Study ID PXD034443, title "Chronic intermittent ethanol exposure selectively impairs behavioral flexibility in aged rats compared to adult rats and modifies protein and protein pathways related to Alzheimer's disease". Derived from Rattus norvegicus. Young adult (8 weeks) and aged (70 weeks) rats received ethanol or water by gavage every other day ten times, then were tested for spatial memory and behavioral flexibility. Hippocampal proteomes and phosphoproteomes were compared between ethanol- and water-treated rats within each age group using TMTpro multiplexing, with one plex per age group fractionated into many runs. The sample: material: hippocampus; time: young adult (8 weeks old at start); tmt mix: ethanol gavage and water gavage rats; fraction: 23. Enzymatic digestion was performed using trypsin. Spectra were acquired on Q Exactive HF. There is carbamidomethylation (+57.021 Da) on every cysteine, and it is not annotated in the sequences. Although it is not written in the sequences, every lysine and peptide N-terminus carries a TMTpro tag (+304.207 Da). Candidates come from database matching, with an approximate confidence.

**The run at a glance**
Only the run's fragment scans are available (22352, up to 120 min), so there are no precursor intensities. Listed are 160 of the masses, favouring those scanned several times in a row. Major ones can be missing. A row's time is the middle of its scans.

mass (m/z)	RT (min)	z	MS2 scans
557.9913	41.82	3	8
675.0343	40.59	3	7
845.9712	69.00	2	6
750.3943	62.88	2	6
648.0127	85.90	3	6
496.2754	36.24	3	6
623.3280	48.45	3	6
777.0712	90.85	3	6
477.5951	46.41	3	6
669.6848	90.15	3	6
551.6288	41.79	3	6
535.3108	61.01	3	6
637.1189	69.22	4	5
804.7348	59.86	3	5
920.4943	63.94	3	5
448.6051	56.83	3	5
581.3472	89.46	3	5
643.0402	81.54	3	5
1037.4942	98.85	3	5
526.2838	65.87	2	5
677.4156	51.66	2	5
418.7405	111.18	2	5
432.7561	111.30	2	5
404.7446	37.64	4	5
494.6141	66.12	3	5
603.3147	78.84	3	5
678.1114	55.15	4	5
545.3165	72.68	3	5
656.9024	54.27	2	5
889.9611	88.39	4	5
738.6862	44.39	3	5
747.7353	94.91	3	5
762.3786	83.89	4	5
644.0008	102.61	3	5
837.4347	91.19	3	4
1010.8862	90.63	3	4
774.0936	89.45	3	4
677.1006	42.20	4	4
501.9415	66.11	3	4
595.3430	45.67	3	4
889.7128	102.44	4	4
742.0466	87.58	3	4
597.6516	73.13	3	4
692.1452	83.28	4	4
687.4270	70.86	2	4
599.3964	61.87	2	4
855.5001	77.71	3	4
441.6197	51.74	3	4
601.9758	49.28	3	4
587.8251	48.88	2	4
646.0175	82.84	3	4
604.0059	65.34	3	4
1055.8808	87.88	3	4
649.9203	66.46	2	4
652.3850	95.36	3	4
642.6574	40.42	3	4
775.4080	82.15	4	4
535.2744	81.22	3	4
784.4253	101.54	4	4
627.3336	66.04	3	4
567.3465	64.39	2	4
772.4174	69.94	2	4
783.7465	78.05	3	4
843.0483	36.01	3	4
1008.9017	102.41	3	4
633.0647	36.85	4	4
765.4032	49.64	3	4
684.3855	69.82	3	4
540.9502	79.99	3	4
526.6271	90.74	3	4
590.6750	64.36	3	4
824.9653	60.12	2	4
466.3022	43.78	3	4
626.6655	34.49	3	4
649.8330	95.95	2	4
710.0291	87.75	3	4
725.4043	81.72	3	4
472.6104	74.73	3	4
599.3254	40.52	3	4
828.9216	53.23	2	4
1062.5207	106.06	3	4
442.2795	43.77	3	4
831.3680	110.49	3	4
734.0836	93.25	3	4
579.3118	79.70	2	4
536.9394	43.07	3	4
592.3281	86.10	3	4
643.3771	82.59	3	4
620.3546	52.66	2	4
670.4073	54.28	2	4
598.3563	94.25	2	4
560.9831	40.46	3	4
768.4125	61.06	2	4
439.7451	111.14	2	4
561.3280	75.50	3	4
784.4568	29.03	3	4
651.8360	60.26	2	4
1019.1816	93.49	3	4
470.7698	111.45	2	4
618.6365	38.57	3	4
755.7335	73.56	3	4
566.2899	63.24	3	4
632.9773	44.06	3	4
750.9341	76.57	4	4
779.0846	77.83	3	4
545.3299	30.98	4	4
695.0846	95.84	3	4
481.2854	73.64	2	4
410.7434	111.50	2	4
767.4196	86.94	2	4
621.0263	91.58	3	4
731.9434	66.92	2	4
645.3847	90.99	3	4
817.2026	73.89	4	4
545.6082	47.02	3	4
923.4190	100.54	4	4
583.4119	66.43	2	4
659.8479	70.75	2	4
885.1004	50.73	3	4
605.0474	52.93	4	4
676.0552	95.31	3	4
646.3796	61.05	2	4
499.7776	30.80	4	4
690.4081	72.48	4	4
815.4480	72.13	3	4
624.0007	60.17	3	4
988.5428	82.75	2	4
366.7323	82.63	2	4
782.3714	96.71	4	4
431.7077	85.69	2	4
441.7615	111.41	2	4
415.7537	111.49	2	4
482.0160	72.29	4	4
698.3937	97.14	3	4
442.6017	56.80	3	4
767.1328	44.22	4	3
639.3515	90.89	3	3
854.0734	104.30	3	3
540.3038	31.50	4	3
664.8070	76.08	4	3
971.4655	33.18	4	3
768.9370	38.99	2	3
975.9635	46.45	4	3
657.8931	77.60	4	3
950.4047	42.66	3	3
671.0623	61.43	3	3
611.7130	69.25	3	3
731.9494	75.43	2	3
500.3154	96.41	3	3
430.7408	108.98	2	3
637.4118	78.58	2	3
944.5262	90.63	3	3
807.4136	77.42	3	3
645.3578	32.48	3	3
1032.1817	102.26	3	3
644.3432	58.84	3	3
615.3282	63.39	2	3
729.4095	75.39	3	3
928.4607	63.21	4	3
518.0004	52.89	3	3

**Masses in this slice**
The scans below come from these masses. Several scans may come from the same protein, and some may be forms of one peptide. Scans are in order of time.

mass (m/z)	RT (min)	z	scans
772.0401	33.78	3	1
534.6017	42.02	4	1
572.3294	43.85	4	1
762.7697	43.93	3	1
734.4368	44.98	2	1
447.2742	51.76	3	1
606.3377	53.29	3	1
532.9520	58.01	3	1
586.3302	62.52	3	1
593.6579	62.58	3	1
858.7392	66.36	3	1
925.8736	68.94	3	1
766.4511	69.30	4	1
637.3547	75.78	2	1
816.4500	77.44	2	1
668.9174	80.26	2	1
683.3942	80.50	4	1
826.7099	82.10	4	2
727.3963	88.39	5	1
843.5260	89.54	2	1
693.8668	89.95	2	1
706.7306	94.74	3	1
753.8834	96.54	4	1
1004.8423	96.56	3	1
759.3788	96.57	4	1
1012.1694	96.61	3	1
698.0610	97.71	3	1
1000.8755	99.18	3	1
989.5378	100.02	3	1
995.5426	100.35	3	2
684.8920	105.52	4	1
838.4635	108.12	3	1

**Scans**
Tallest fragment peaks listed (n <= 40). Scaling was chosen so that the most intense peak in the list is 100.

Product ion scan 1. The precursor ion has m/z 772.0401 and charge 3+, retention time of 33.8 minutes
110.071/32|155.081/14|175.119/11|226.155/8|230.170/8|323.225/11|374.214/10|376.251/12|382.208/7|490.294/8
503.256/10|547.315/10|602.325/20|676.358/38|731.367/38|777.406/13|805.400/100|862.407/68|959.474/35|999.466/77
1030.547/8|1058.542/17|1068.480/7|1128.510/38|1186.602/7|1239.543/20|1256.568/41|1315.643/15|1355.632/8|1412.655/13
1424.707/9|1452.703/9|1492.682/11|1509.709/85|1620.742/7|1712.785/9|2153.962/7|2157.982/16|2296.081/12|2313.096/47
Shortlist: {"ANGEEPGVQEHMEVEQAR": 0.99}
From: HSPB1-associated protein 1 (Hspbap1, Q5BKC6)
Fragment ions:
110.071 Imm-H
155.081 int(PG)
175.119 y1
374.214 y3
376.251 b1
382.208 int(PGVQ)
490.294 b2
503.256 y4
547.315 b3
602.325 y5
676.358 b4
731.367 y6
777.406 a5
805.400 b5
862.407 y7
959.474 b7
999.466 y8
1030.547 a8
1058.542 b8
1128.510 y9
1186.602 b9
1239.543 y10-NH3
1256.568 y10
1315.643 b10
1355.632 y11
1412.655 y12
1424.707 a11
1452.703 b11
1492.682 y13-NH3
1509.709 y13
1620.742 y14-H2O
1712.785 b13

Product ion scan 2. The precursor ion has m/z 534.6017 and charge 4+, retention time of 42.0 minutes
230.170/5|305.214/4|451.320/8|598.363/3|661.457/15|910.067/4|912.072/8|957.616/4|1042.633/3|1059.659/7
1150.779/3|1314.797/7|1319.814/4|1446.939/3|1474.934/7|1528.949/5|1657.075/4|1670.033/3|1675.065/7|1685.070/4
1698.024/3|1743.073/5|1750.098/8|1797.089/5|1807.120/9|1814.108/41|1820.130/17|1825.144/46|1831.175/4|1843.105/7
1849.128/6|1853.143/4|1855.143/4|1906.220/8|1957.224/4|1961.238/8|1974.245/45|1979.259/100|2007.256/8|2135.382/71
Shortlist: {"RPGIGTVGKPIK": 0.90}
From: Protein argonaute-1 (Ago1, A0A8I5Y871)
Fragment ions:
305.214 whole tag
451.320 y1
598.363 b3-NH3
661.457 y3
1042.633 b8
1150.779 y5
1446.939 a9
1474.934 b9
1657.075 y11-H2O
1675.065 y11
1685.070 b11
2135.382 p

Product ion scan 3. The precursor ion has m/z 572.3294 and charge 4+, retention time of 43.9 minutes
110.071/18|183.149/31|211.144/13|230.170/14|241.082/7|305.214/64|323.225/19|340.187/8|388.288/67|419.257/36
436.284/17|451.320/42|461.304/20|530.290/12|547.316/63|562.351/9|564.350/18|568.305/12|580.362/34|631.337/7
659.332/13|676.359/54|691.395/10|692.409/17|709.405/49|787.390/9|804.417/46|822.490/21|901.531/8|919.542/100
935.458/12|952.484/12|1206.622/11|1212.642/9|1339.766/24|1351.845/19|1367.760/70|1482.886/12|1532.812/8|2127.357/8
Shortlist: {"NQEQMKPLEEK": 0.99}
From: 26S proteasome regulatory subunit 4 (Psmc1, P62193)
Fragment ions:
183.149 int(PL-CO)
211.144 int(PL)
305.214 whole tag
340.187 int(PLE)
419.257 b1
451.320 y1
530.290 b2-NH3
547.316 b2
562.351 y2-H2O
564.350 int(MK)
580.362 y2
659.332 b3-NH3
676.359 b3
691.395 y3-H2O
692.409 int(QMK)
709.405 y3
787.390 b4-NH3
804.417 b4
822.490 y4
901.531 y5-H2O
919.542 y5
935.458 b5
1339.766 a6
1351.845 y6
1367.760 b6
1482.886 y7

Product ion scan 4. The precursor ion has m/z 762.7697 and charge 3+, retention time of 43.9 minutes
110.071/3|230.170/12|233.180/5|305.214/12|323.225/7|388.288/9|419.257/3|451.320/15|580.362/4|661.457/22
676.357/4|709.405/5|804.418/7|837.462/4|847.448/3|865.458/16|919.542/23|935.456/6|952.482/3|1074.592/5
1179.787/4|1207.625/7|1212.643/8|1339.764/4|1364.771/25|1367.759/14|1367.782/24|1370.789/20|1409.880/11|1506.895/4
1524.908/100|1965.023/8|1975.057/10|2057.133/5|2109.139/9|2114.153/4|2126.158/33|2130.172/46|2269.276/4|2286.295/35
Same neutral mass as scan 3, in a different charge state and at about the same time. Recurring here: scan 3's b3, b4, b5, b6, y1, y2, y3 and y5.
Shortlist: {"NQEQMKPLEEK": 0.90}
From: 26S proteasome regulatory subunit 4 (Psmc1, P62193)
Fragment ions:
305.214 whole tag
419.257 b1
451.320 y1
580.362 y2
676.357 b3
709.405 y3
804.418 b4
919.542 y5
935.456 b5
1339.764 a6
1367.759 b6
2286.295 p

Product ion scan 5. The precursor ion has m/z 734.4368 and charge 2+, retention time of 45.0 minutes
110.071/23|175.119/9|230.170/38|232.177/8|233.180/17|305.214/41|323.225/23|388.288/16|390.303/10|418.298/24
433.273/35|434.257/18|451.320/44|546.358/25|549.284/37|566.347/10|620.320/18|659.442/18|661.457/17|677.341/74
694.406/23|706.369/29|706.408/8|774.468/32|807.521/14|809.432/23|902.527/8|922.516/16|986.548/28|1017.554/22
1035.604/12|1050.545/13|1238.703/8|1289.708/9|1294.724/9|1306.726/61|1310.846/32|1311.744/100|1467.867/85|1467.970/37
Shortlist: {"QIIDQDK": 0.99}
From: Tight junction protein ZO-1 (Tjp1, A0A0G2K2P5)
Fragment ions:
305.214 whole tag
433.273 b1
451.320 y1
546.358 b2
566.347 y2
659.442 b3
694.406 y3
774.468 b4
809.432 y4
902.527 b5
922.516 y5
1017.554 b6
1035.604 y6
1467.867 p

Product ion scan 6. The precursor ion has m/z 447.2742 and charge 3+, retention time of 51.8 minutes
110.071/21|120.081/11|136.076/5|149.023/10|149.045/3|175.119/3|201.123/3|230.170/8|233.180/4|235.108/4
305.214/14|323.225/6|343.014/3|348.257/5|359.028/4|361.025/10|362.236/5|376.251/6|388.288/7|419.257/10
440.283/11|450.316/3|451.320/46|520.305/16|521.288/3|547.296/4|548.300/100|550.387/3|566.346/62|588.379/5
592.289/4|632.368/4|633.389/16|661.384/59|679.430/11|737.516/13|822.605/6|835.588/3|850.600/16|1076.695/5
Shortlist: {"GGELLDK": 0.99}
From: Ribosomal protein S6 kinase alpha-1 (Rps6ka1, Q63531)
Fragment ions:
305.214 whole tag
362.236 b1
419.257 b2
451.320 y1
520.305 a3
548.300 b3
566.346 y2
633.389 a4
661.384 b4
679.430 y3

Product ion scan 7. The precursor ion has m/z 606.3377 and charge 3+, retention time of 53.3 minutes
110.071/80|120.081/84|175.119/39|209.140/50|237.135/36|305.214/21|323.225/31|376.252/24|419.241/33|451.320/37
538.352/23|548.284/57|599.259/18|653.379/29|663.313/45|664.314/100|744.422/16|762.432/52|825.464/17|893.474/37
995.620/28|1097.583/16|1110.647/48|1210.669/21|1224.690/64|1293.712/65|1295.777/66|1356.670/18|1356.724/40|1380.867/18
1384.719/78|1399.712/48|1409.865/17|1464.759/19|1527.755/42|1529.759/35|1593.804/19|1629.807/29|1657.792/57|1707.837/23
Shortlist: {"VGETAMVTADSK": 0.99}
From: Peptidyl-prolyl cis-trans isomerase FKBP8 (Fkbp8, Q3B7U9)
Fragment ions:
305.214 whole tag
451.320 y1
538.352 y2
653.379 y3
744.422 b5-H2O
762.432 b5
825.464 y5
893.474 b6

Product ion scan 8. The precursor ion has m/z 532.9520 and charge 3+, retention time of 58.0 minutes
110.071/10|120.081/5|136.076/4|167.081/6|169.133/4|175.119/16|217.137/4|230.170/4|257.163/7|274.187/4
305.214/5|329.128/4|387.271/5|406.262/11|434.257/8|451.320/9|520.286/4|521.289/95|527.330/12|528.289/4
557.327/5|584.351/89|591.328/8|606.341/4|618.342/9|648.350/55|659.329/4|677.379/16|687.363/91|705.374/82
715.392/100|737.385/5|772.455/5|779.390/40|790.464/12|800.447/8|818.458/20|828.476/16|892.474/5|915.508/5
Shortlist: {"TDPSIMGGM[Oxidation]IVR": 0.99}
From: ATP synthase peripheral stalk subunit OSCP, mitochondrial (Atp5po, Q06647)
Fragment ions:
175.119 y1
257.163 y2-NH3
274.187 y2
305.214 whole tag
387.271 y3
406.262 b1
521.289 b2
527.330 y5-CH4SO
584.351 y6-CH4SO
591.328 y5
618.342 b3
648.350 y6
677.379 a4
687.363 b4-H2O
705.374 b4
715.392 y7-CH4SO
779.390 y7
790.464 a5
800.447 b5-H2O
818.458 b5
828.476 y8-CH4SO
892.474 y8
915.508 y9-CH4SO

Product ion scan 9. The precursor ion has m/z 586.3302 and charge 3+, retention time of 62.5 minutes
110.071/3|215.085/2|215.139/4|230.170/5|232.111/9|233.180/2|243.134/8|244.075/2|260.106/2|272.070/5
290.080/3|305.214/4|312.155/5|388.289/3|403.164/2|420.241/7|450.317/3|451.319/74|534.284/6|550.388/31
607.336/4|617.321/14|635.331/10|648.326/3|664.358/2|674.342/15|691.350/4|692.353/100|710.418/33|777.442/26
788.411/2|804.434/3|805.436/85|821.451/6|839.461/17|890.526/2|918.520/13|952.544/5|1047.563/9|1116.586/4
Shortlist: {"DNTGILECVK": 0.99}
From: Mitochondrial outer membrane protein SLC25A46 (Slc25a46, Q5EB62)
Fragment ions:
215.139 int(LE-CO)
232.111 int(CV-CO)
243.134 int(LE)
260.106 int(CV)
272.070 int(EC-H2O)
290.080 int(EC)
305.214 whole tag
403.164 int(LEC)
420.241 b1
451.319 y1
534.284 b2
550.388 y2
607.336 a3
617.321 b3-H2O
635.331 b3
664.358 a4
674.342 b4-H2O
692.353 b4
710.418 y3
777.442 a5
788.411 b5-NH3
805.436 b5
821.451 y4-H2O
839.461 y4
890.526 a6
918.520 b6
952.544 y5
1047.563 b7

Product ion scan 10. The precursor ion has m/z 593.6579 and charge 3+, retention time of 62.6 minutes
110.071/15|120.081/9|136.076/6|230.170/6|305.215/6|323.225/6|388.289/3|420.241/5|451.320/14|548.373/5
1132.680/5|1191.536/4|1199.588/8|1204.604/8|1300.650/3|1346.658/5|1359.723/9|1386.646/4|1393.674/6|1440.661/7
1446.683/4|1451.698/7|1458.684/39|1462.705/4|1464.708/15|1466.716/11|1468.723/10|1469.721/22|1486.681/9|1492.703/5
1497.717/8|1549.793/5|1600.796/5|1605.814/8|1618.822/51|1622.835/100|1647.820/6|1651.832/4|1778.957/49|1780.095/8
Shortlist: unidentified

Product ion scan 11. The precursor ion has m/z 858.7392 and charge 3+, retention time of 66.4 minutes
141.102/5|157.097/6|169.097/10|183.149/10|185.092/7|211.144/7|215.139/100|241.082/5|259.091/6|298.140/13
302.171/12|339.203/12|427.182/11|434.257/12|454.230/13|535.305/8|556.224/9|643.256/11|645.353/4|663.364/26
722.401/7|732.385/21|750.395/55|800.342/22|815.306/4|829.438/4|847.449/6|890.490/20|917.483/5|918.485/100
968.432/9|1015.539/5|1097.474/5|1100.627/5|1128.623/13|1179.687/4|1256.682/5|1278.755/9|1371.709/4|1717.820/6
Shortlist: {"ETQSPAPLQN[Deamidated]SSGDPAEEESPV": 0.98}
From: Monocarboxylate transporter 1 (Slc16a1, P53987)
Fragment ions:
141.102 int(PA-CO)
157.097 int(SP-CO)
169.097 int(PA)
183.149 int(PL-CO)
185.092 int(SP)
211.144 int(PL)
215.139 y2
241.082 int(EE-H2O)
259.091 int(EE)
298.140 int(PAE)
302.171 y3
339.203 int(PLQ)
427.182 int(PAEE)
434.257 b1
454.230 int(PLQN[Deamidated])
535.305 b2
556.224 int(PAEEE)
643.256 int(PAEEES)
645.353 b3-H2O
663.364 b3
722.401 a4
732.385 b4-H2O
750.395 b4
829.438 b5-H2O
847.449 b5
890.490 a6
918.485 b6
1015.539 b7
1100.627 a8
1128.623 b8
1256.682 b9
1371.709 b10
1717.820 b14

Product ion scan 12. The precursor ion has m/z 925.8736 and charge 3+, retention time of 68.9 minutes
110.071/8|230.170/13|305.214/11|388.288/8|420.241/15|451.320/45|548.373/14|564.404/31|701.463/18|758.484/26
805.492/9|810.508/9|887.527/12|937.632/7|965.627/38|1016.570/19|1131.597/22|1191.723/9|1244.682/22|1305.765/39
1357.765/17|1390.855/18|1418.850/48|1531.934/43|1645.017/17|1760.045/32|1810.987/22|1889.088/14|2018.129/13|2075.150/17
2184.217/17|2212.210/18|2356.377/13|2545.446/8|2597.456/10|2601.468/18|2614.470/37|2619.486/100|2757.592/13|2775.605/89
Shortlist: {"DLKPENILLDEEGHIK": 0.99}
From: Ribosomal protein S6 kinase alpha-1 (Rps6ka1, Q63531)
Fragment ions:
110.071 Imm-H
305.214 whole tag
420.241 b1
451.320 y1
564.404 y2
701.463 y3
758.484 y4
887.527 y5
937.632 a3
965.627 b3
1016.570 y6
1131.597 y7
1191.723 b5
1244.682 y8
1305.765 b6
1357.765 y9
1390.855 a7
1418.850 b7
1531.934 b8
1645.017 b9
1760.045 b10
1810.987 y13
1889.088 b11
2018.129 b12
2075.150 b13
2184.217 a14
2212.210 b14
2356.377 y15
2775.605 p

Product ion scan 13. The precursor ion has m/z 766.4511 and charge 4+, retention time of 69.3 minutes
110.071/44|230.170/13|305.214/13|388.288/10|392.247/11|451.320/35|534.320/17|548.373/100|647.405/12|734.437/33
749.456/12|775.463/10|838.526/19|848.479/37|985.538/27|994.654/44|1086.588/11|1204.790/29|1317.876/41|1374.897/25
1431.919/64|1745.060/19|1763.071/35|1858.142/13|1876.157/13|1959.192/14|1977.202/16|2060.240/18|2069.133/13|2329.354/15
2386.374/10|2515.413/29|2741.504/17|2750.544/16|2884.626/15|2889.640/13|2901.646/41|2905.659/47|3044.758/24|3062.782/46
Shortlist: {"SIGKPLLGGPFSLTTHNGEPK": 0.99}
From: Similar to SCO cytochrome oxidase deficient homolog 1 (Yeast) (Predicted) (Sco1, A6HFH6)
Fragment ions:
110.071 Imm-H
305.214 whole tag
392.247 b1
451.320 y1
548.373 y2
734.437 y4
838.526 b11++
848.479 y5
985.538 y6
994.654 b4
1086.588 y7
1204.790 b6
1317.876 b7
1374.897 b8
1431.919 b9
1745.060 b12-H2O
1763.071 b12
1858.142 b13-H2O
1876.157 b13
1959.192 b14-H2O
1977.202 b14
2060.240 b15-H2O
2069.133 y17
2329.354 b17
2386.374 b18
2515.413 b19
3062.782 p

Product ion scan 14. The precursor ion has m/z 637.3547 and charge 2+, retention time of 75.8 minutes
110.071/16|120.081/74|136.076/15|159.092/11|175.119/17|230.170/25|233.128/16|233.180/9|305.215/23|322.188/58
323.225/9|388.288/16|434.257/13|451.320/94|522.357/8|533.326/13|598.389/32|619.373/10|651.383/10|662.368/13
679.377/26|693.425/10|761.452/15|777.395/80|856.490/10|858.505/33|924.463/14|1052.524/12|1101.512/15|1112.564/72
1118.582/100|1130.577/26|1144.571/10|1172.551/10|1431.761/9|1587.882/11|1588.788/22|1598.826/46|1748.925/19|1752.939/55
Shortlist: {"FLQYWGR": 0.90}
From: Reelin (Reln, P58751)
Fragment ions:
120.081 Imm-F
136.076 Imm-Y
159.092 Imm-W
175.119 y1
305.215 whole tag
693.425 b3
856.490 b4
Apparently also in the isolation window: EVEDFQPYFK (3+, m/z 637.34): y1 451.320, b2 533.326, y2 598.389, b3 662.368, y3 761.452, b4 777.395, y4 858.505, b5 924.463, b6 1052.524

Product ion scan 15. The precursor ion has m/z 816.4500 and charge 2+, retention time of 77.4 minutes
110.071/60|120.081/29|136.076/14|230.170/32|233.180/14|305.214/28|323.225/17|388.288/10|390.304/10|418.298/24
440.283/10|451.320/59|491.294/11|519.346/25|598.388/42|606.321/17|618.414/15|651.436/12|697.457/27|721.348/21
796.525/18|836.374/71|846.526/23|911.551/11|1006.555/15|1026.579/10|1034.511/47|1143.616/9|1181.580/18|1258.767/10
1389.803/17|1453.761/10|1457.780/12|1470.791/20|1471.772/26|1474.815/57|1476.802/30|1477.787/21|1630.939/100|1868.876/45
Shortlist: {"WDDDVVFK": 0.99}
From: Spliceosome-associated protein CWC15 homolog (Cwc15, Q5BJP2)
Fragment ions:
120.081 Imm-F
305.214 whole tag
451.320 y1
491.294 b1
598.388 y2
606.321 b2
697.457 y3
721.348 b3
796.525 y4
836.374 b4
911.551 y5
1026.579 y6
1034.511 b6
1181.580 b7

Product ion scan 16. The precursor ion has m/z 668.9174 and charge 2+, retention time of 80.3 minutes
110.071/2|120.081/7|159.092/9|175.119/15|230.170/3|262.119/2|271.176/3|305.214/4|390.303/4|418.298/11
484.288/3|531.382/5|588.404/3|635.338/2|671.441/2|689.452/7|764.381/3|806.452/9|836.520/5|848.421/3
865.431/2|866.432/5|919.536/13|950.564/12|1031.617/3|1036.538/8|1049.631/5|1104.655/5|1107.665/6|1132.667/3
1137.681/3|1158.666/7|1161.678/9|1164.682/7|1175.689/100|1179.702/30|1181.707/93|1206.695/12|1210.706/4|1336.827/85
Shortlist: {"LIGTFNVIR": 0.99}
From: 3-hydroxyacyl-CoA dehydrogenase type-2 (Hsd17b10, O70351)
Fragment ions:
120.081 Imm-F
175.119 y1
271.176 y2-NH3
305.214 whole tag
390.303 a1
418.298 b1
484.288 y4-NH3
531.382 b2
588.404 b3
671.441 b4-H2O
689.452 b4
806.452 y7
836.520 b5
919.536 y8
950.564 b6
1031.617 b7-H2O
1049.631 b7
1336.827 p

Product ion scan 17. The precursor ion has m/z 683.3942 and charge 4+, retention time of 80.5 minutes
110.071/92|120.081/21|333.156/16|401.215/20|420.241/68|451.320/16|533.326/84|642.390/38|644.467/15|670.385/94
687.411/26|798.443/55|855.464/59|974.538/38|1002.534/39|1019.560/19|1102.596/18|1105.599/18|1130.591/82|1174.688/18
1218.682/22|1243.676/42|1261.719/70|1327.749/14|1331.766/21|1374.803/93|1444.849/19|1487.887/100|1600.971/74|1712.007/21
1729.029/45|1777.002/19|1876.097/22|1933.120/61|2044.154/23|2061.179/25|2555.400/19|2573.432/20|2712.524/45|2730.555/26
Shortlist: {"DLHQGFQLLLSNLNKPER": 0.99}
From: Serpin family B member 9 (Serpinb9, A0A8I6A0T8)
Fragment ions:
110.071 Imm-H
120.081 Imm-F
333.156 int(QGF)
401.215 y3
420.241 b1
533.326 b2
642.390 a3
670.385 b3
798.443 b4
855.464 b5
974.538 a6
1002.534 b6
1102.596 a7
1130.591 b7
1174.688 y7
1243.676 b8
1261.719 y8
1374.803 y9
1487.887 y10
1600.971 y11
1712.007 y12-NH3
1729.029 y12
1876.097 y13
1933.120 y14
2044.154 y15-NH3
2061.179 y15
2730.555 p

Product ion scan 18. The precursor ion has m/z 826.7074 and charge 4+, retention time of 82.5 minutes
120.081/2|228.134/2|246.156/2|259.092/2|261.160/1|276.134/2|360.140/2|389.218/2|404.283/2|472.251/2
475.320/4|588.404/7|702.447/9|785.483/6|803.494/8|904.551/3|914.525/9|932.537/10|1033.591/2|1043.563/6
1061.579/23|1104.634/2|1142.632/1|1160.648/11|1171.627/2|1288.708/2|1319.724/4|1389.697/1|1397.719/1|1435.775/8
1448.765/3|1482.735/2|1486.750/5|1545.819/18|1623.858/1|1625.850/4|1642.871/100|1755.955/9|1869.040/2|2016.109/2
Shortlist: {"VAINTEEVQFLIPPESQAEKPEAR": 0.99}
From: Coiled-coil domain-containing protein 32 (Ccdc32, Q561K4)
Fragment ions:
120.081 Imm-F
228.134 int(IN)
246.156 y2
259.092 int(EE)
261.160 int(FL)
276.134 int(QF)
360.140 int(TEE)
389.218 int(QFL)
404.283 b1
472.251 y4
475.320 b2
588.404 b3
702.447 b4
785.483 b5-H2O
803.494 b5
904.551 y5
914.525 b6-H2O
932.537 b6
1033.591 y6
1043.563 b7-H2O
1061.579 b7
1104.634 y7
1142.632 b8-H2O
1160.648 b8
1288.708 b9
1319.724 y9
1435.775 b10
1448.765 y10
1545.819 y11
1625.850 y12-NH3
1642.871 y12
1755.955 y13
1869.040 y14
2016.109 y15

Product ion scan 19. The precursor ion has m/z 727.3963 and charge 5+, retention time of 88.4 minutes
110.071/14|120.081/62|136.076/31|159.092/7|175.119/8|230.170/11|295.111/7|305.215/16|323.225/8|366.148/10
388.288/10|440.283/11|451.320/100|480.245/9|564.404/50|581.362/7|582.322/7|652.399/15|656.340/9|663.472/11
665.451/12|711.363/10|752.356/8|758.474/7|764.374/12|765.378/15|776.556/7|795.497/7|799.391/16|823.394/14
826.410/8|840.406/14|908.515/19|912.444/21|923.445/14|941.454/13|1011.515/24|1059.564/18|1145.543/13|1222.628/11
Shortlist: {"YNEETFGYEVPVKEEGDYVLVLK": 0.90}
From: Malectin (Mlec, Q5FVQ4)
Fragment ions:
120.081 Imm-F
136.076 Imm-Y
305.215 whole tag
440.283 a1
451.320 y1
564.404 y2
582.322 b2
663.472 y3
711.363 b3
758.474 int(PVKE)
776.556 y4
840.406 b4
923.445 b5-H2O
941.454 b5
1145.543 b7

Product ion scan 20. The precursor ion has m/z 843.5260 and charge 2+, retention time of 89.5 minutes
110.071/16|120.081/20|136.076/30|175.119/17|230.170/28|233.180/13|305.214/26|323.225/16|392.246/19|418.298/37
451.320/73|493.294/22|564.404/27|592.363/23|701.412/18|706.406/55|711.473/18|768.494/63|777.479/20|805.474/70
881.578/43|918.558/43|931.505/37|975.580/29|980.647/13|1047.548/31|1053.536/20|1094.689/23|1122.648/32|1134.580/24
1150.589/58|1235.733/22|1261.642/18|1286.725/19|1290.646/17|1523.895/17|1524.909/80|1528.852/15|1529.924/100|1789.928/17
Shortlist: {"STVNVLGFLK": 0.99}
From: Receptor-type tyrosine-protein phosphatase gamma (Ptprg, F1LP13)
Fragment ions:
120.081 Imm-F
305.214 whole tag
392.246 b1
451.320 y1
493.294 b2
564.404 y2
592.363 b3
706.406 b4
711.473 y3
768.494 y4
777.479 a5
805.474 b5
881.578 y5
918.558 b6
975.580 b7
980.647 y6
1094.689 y7
1122.648 b8
1235.733 b9

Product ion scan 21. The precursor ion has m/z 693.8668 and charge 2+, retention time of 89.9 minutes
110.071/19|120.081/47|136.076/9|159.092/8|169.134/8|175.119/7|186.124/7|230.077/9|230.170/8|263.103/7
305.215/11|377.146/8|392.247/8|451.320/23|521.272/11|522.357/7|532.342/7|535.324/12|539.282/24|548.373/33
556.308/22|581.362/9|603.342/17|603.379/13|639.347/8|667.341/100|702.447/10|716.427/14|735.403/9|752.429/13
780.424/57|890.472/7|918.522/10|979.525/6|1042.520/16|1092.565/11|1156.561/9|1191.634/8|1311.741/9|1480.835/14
Shortlist: {"SM[Oxidation]QLFDNVI": 0.99}
From: A-type potassium channel modulatory protein KCNIP2 (Kcnip2, Q9JM59)
Fragment ions:
120.081 Imm-F
230.077 int(DN)
263.103 int(FD)
305.215 whole tag
377.146 int(FDN)
392.247 b1
521.272 b2-H2O
539.282 b2
603.342 b3-CH4SO
639.347 a3
667.341 b3
716.427 b4-CH4SO
752.429 a4
780.424 b4
1042.520 b6
1092.565 b7-CH4SO
1156.561 b7
1191.634 b8-CH4SO

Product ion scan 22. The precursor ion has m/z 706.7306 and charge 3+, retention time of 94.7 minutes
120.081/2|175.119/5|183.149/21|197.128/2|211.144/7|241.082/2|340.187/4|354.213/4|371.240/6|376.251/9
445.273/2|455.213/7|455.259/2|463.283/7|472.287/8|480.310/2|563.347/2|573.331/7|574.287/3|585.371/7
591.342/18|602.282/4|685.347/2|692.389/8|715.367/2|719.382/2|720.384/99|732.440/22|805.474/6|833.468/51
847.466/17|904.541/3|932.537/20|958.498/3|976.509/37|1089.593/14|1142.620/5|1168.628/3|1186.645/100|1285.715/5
Shortlist: {"ASQELVPIEDFITPVR": 0.99}
From: Large ribosomal subunit protein mL40 (Mrpl40, P83565)
Fragment ions:
120.081 Imm-F
175.119 y1
183.149 int(PI-CO)
197.128 int(VP)
211.144 int(PI)
340.187 int(PIE)
354.213 y3-NH3
371.240 y3
376.251 b1
445.273 b2-H2O
455.213 int(PIED)
455.259 y4-NH3
463.283 b2
472.287 y4
563.347 a3
573.331 b3-H2O
585.371 y5
591.342 b3
602.282 int(PIEDF)
692.389 a4
715.367 int(PIEDFI)
720.384 b4
732.440 y6
805.474 a5
833.468 b5
847.466 y7
904.541 a6
932.537 b6
958.498 y8-H2O
976.509 y8
1089.593 y9
1168.628 y10-H2O
1186.645 y10
1285.715 y11

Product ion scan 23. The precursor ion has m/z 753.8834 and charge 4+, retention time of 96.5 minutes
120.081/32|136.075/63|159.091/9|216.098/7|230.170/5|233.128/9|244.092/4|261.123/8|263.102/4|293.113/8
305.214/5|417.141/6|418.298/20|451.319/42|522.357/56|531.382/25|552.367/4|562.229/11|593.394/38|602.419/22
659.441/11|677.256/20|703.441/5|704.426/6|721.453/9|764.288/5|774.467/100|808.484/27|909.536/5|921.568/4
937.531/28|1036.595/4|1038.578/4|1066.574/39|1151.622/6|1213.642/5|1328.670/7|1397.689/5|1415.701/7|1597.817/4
Shortlist: {"ILAGDYEFDSPYWDDISQAAK": 0.99}
From: CaM kinase-like vesicle-associated protein (Camkv, Q63092)
Fragment ions:
120.081 Imm-F
136.075 Imm-Y
159.091 Imm-W
216.098 int(SQ)
233.128 int(PY-CO)
244.092 int(AGD)
261.123 int(PY)
263.102 int(FD)
293.113 int(YE)
305.214 whole tag
417.141 int(WDD)
418.298 b1
451.319 y1
522.357 y2
531.382 b2
562.229 int(PYWD)
593.394 y3
602.419 b3
659.441 b4
677.256 int(PYWDD)
703.441 y4-H2O
704.426 y4-NH3
721.453 y4
774.467 b5
808.484 y5
909.536 a6
921.568 y6
937.531 b6
1036.595 y7
1038.578 a7
1066.574 b7
1151.622 y8
1213.642 b8
1328.670 b9
1397.689 b10-H2O
1415.701 b10
1597.817 y11

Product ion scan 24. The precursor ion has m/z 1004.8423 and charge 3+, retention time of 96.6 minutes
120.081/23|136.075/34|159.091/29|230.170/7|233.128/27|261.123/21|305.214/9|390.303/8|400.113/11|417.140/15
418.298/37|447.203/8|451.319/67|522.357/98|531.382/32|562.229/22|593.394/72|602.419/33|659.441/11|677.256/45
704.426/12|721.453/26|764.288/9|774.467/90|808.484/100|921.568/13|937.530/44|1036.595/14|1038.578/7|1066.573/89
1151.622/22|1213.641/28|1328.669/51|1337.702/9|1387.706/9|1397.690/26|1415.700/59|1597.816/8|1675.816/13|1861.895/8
Same neutral mass as scan 23, at another charge and at about the same time. The peaks in common include that scan's y2, y3, y4, y5, y6, y7, y8 and y11.
Shortlist: {"ILAGDYEFDSPYWDDISQAAK": 0.99}
From: CaM kinase-like vesicle-associated protein (Camkv, Q63092)
Fragment ions:
120.081 Imm-F
136.075 Imm-Y
159.091 Imm-W
233.128 int(PY-CO)
261.123 int(PY)
305.214 whole tag
390.303 a1
417.140 int(WDD)
418.298 b1
447.203 int(PYW)
451.319 y1
522.357 y2
531.382 b2
562.229 int(PYWD)
593.394 y3
602.419 b3
659.441 b4
677.256 int(PYWDD)
704.426 y4-NH3
721.453 y4
774.467 b5
808.484 y5
921.568 y6
937.530 b6
1036.595 y7
1038.578 a7
1066.573 b7
1151.622 y8
1213.641 b8
1328.669 b9
1337.702 y9
1387.706 a10
1397.690 b10-H2O
1415.700 b10
1597.816 y11
1675.816 b12
1861.895 b13

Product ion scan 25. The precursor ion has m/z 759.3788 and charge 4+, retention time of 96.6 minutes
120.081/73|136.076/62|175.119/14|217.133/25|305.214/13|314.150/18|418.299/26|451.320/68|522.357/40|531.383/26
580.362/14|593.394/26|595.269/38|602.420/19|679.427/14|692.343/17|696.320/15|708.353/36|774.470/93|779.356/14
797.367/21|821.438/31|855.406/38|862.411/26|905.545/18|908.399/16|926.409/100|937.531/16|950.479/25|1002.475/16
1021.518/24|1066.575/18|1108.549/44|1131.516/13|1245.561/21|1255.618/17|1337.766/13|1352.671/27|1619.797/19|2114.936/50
Relative to scan 24, the neutral mass is about 21.98 Da heavier. Shared peaks include scan 24's b2, b3, b5, b6, b7, y1, y2 and y3. Moved by the same mass: that scan's y11 to 1619.797.
Shortlist: {"ILAGDYEFDSPYWDDISQAAK plus a sodium ion in place of a proton (+21.982 Da), site not determined": 0.90}
From: CaM kinase-like vesicle-associated protein (Camkv, Q63092)
Fragment ions:
120.081 Imm-F
136.076 Imm-Y
305.214 whole tag
418.299 b1
451.320 y1
522.357 y2
531.383 b2
593.394 y3
602.420 b3
774.470 b5
937.531 b6
1066.575 b7
1619.797 y11

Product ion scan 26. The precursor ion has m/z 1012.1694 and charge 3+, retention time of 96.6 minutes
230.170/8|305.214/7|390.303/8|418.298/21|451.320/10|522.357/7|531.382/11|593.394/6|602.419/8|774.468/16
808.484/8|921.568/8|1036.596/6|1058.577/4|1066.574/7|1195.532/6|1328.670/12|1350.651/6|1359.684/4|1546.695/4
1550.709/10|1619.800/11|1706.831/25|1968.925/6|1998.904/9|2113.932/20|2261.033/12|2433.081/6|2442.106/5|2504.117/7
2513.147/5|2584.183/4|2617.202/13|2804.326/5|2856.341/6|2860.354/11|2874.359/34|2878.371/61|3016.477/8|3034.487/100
Shortlist: no reliable match

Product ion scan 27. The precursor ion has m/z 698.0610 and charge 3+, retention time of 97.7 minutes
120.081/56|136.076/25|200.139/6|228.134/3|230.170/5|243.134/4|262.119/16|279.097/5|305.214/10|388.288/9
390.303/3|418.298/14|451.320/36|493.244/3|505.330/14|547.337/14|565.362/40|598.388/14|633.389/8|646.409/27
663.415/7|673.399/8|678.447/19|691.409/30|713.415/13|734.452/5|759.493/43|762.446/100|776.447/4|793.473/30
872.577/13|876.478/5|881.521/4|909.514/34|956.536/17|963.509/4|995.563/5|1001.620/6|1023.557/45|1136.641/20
Shortlist: {"LSWAFNLYDLNK": 0.99}
From: A-type potassium channel modulatory protein KCNIP2 (Kcnip2, Q9JM59)
Fragment ions:
120.081 Imm-F
136.076 Imm-Y
200.139 int(NL-CO)
228.134 int(NL)
262.119 int(FN)
279.097 int(YD)
305.214 whole tag
390.303 a1
418.298 b1
451.320 y1
505.330 b2
565.362 y2
663.415 a3
673.399 b3-H2O
678.447 y3
691.409 b3
734.452 a4
762.446 b4
776.447 y4-NH3
793.473 y4
881.521 a5
909.514 b5
956.536 y5
995.563 a6
1023.557 b6
1136.641 b7
Apparently also in the isolation window: LEVIIEESYDFK (3+, m/z 698.39): b2 547.337, y2 598.388, b3 646.409, y3 713.415, b4 759.493, b5 872.577, y4 876.478, y5 963.509, b6 1001.620

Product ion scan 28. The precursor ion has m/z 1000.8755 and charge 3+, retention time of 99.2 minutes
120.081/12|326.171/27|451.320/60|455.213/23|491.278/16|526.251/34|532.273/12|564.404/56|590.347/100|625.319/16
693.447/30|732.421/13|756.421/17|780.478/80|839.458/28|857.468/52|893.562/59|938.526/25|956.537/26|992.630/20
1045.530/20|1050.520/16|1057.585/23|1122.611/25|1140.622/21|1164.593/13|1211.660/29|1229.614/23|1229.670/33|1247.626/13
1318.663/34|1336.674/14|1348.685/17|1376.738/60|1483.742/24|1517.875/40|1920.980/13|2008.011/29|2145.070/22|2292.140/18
Shortlist: {"GEVP[Oxidation]CTVTTAFPLDEAVLSELK": 0.70}
From: ATP synthase peripheral stalk subunit OSCP, mitochondrial (Atp5po, Q06647), if the peptide is right
Fragment ions:
120.081 Imm-F
326.171 int(PLD)
451.320 y1
455.213 int(PLDE)
491.278 b2
526.251 int(PLDEA)
564.404 y2
590.347 b3
625.319 int(PLDEAV)
693.447 y3
780.478 y4
893.562 y5
992.630 y6
1045.530 b7-H2O
1164.593 b8
1247.626 b9-H2O
1318.663 b10-H2O
1336.674 b10
1483.742 b11
1517.875 y11

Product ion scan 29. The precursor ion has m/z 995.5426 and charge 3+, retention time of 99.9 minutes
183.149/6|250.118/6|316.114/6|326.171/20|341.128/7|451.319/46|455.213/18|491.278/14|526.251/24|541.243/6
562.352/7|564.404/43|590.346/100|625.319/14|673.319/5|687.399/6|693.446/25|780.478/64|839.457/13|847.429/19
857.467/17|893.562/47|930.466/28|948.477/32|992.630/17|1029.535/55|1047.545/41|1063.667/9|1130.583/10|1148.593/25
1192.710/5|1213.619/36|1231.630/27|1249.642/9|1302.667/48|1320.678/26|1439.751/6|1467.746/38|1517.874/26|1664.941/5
Shortlist: {"GEVPCTVTTAFPLDEAVLSELK": 0.99}
From: ATP synthase peripheral stalk subunit OSCP, mitochondrial (Atp5po, Q06647)
Fragment ions:
316.114 int(DEA)
326.171 int(EVP)
451.319 y1
455.213 int(PLDE)
491.278 b2
526.251 int(PLDEA)
562.352 a3
564.404 y2
590.346 b3
625.319 int(PLDEAV)
687.399 b4
693.446 y3
780.478 y4
847.429 b5
893.562 y5
930.466 b6-H2O
948.477 b6
992.630 y6
1029.535 b7-H2O
1047.545 b7
1063.667 y7
1130.583 b8-H2O
1148.593 b8
1192.710 y8
1231.630 b9-H2O
1249.642 b9
1302.667 b10-H2O
1320.678 b10
1439.751 a11
1467.746 b11
1517.874 y11
1664.941 y12

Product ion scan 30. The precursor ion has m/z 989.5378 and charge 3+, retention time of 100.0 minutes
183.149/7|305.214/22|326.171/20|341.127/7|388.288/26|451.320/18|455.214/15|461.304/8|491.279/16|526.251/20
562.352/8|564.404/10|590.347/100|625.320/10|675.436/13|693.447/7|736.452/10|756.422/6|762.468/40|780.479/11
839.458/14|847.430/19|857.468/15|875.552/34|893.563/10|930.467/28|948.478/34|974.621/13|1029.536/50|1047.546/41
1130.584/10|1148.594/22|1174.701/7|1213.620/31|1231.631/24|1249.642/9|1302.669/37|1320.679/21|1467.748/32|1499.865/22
Shortlist: not identified

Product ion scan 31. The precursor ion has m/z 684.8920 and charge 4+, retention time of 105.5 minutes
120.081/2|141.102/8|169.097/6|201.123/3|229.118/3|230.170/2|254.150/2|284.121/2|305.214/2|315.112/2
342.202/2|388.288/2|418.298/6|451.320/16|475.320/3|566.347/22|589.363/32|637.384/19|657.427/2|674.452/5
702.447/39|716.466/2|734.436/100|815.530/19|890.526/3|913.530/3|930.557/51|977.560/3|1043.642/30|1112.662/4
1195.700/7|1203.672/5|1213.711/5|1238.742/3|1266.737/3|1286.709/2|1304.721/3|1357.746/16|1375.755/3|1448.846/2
Shortlist: {"IGNILDLCTALSALSGVPADK": 0.99}
From: Ubiquitin carboxyl-terminal hydrolase 15 (Usp15, Q9R085)
Fragment ions:
141.102 int(PA-CO)
169.097 int(PA)
201.123 int(LS)
229.118 int(LD)
254.150 int(GVP)
305.214 whole tag
342.202 int(ILD)
418.298 b1
451.320 y1
475.320 b2
566.347 y2
589.363 b3
637.384 y3
674.452 a4
702.447 b4
734.436 y4
815.530 b5
890.526 y6
913.530 b6-NH3
930.557 b6
977.560 y7
1043.642 b7
1203.672 b8
1286.709 b9-H2O
1304.721 b9
1357.746 b10-H2O
1375.755 b10

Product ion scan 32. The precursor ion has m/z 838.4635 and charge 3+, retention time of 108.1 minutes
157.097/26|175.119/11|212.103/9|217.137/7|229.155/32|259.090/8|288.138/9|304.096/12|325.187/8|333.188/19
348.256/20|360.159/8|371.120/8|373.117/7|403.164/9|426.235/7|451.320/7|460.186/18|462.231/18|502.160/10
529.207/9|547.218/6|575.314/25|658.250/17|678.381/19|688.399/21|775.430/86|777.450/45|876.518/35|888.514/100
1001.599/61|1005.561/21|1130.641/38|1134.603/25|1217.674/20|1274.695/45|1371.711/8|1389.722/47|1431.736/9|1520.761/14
Shortlist: {"MIEVVEEIDSIPSLPNLTPL": 0.90}
From: Similar to SCO cytochrome oxidase deficient homolog 1 (Yeast) (Predicted) (Sco1, A6HFH6)
Fragment ions:
229.155 y2
325.187 int(LPN)
426.235 int(PNLT)
678.381 b3
777.450 b4
876.518 b5
1005.561 b6
1134.603 b7
1431.736 b10-H2O

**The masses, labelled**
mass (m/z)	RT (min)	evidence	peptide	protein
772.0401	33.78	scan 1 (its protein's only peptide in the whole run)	ANGEEPGVQEHMEVEQAR	Hspbap1 (rests on one peptide)
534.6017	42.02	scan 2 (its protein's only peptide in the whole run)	RPGIGTVGKPIK	Ago1 (rests on one peptide)
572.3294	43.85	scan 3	NQEQMKPLEEK	Psmc1
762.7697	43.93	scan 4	NQEQMKPLEEK	Psmc1
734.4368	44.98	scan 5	QIIDQDK	Tjp1
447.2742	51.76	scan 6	GGELLDK	Rps6ka1
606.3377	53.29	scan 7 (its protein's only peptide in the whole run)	VGETAMVTADSK	Fkbp8 (rests on one peptide)
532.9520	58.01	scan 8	TDPSIMGGM[Oxidation]IVR	Atp5po
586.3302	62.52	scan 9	DNTGILECVK	Slc25a46
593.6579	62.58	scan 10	unknown	-
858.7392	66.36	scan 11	ETQSPAPLQN[Deamidated]SSGDPAEEESPV	Slc16a1
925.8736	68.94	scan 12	DLKPENILLDEEGHIK	Rps6ka1
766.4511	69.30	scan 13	SIGKPLLGGPFSLTTHNGEPK	Sco1
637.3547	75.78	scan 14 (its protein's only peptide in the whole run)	FLQYWGR	Reln (rests on one peptide)
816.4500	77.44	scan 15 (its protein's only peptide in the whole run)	WDDDVVFK	Cwc15 (rests on one peptide)
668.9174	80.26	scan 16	LIGTFNVIR	Hsd17b10
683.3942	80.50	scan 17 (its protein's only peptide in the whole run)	DLHQGFQLLLSNLNKPER	Serpinb9 (rests on one peptide)
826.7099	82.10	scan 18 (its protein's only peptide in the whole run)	VAINTEEVQFLIPPESQAEKPEAR	Ccdc32 (rests on one peptide)
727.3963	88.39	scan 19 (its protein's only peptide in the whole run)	YNEETFGYEVPVKEEGDYVLVLK	Mlec (rests on one peptide)
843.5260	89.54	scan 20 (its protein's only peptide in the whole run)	STVNVLGFLK	Ptprg (rests on one peptide)
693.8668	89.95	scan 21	SM[Oxidation]QLFDNVI	Kcnip2
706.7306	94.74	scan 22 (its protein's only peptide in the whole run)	ASQELVPIEDFITPVR	Mrpl40 (rests on one peptide)
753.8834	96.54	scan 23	ILAGDYEFDSPYWDDISQAAK	Camkv
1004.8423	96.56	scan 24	ILAGDYEFDSPYWDDISQAAK	Camkv
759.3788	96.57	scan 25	ILAGDYEFDSPYWDDISQAAK with a sodium ion in place of a proton (+21.982 Da); the site is not settled	Camkv
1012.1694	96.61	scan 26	unknown	-
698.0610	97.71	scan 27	LSWAFNLYDLNK	Kcnip2
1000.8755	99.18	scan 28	GEVP[Oxidation]CTVTTAFPLDEAVLSELK (uncertain)	Atp5po, if the peptide is right
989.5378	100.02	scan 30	unknown	-
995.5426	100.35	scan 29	GEVPCTVTTAFPLDEAVLSELK	Atp5po
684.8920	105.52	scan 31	IGNILDLCTALSALSGVPADK	Usp15
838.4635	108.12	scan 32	MIEVVEEIDSIPSLPNLTPL	Sco1

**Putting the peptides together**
- Scans 6 and 12: 2 peptides of Ribosomal protein S6 kinase alpha-1 (Rps6ka1, Q63531). These scans cover residues 187-202 and 494-500 of its 735 residues.
- Scans 8 and 29: 2 peptides of ATP synthase peripheral stalk subunit OSCP, mitochondrial (Atp5po, Q06647). These scans cover residues 137-158 and 177-188 of its 213 residues. Scan 28 may belong here too.
- Scans 13 and 32: 2 peptides of Similar to SCO cytochrome oxidase deficient homolog 1 (Yeast) (Predicted) (Sco1, A6HFH6). These scans cover residues 113-133 and 163-182 of its 284 residues.
- Scans 21 and 27: 2 peptides of A-type potassium channel modulatory protein KCNIP2 (Kcnip2, Q9JM59). These scans cover residues 181-192 and 262-270 of its 270 residues.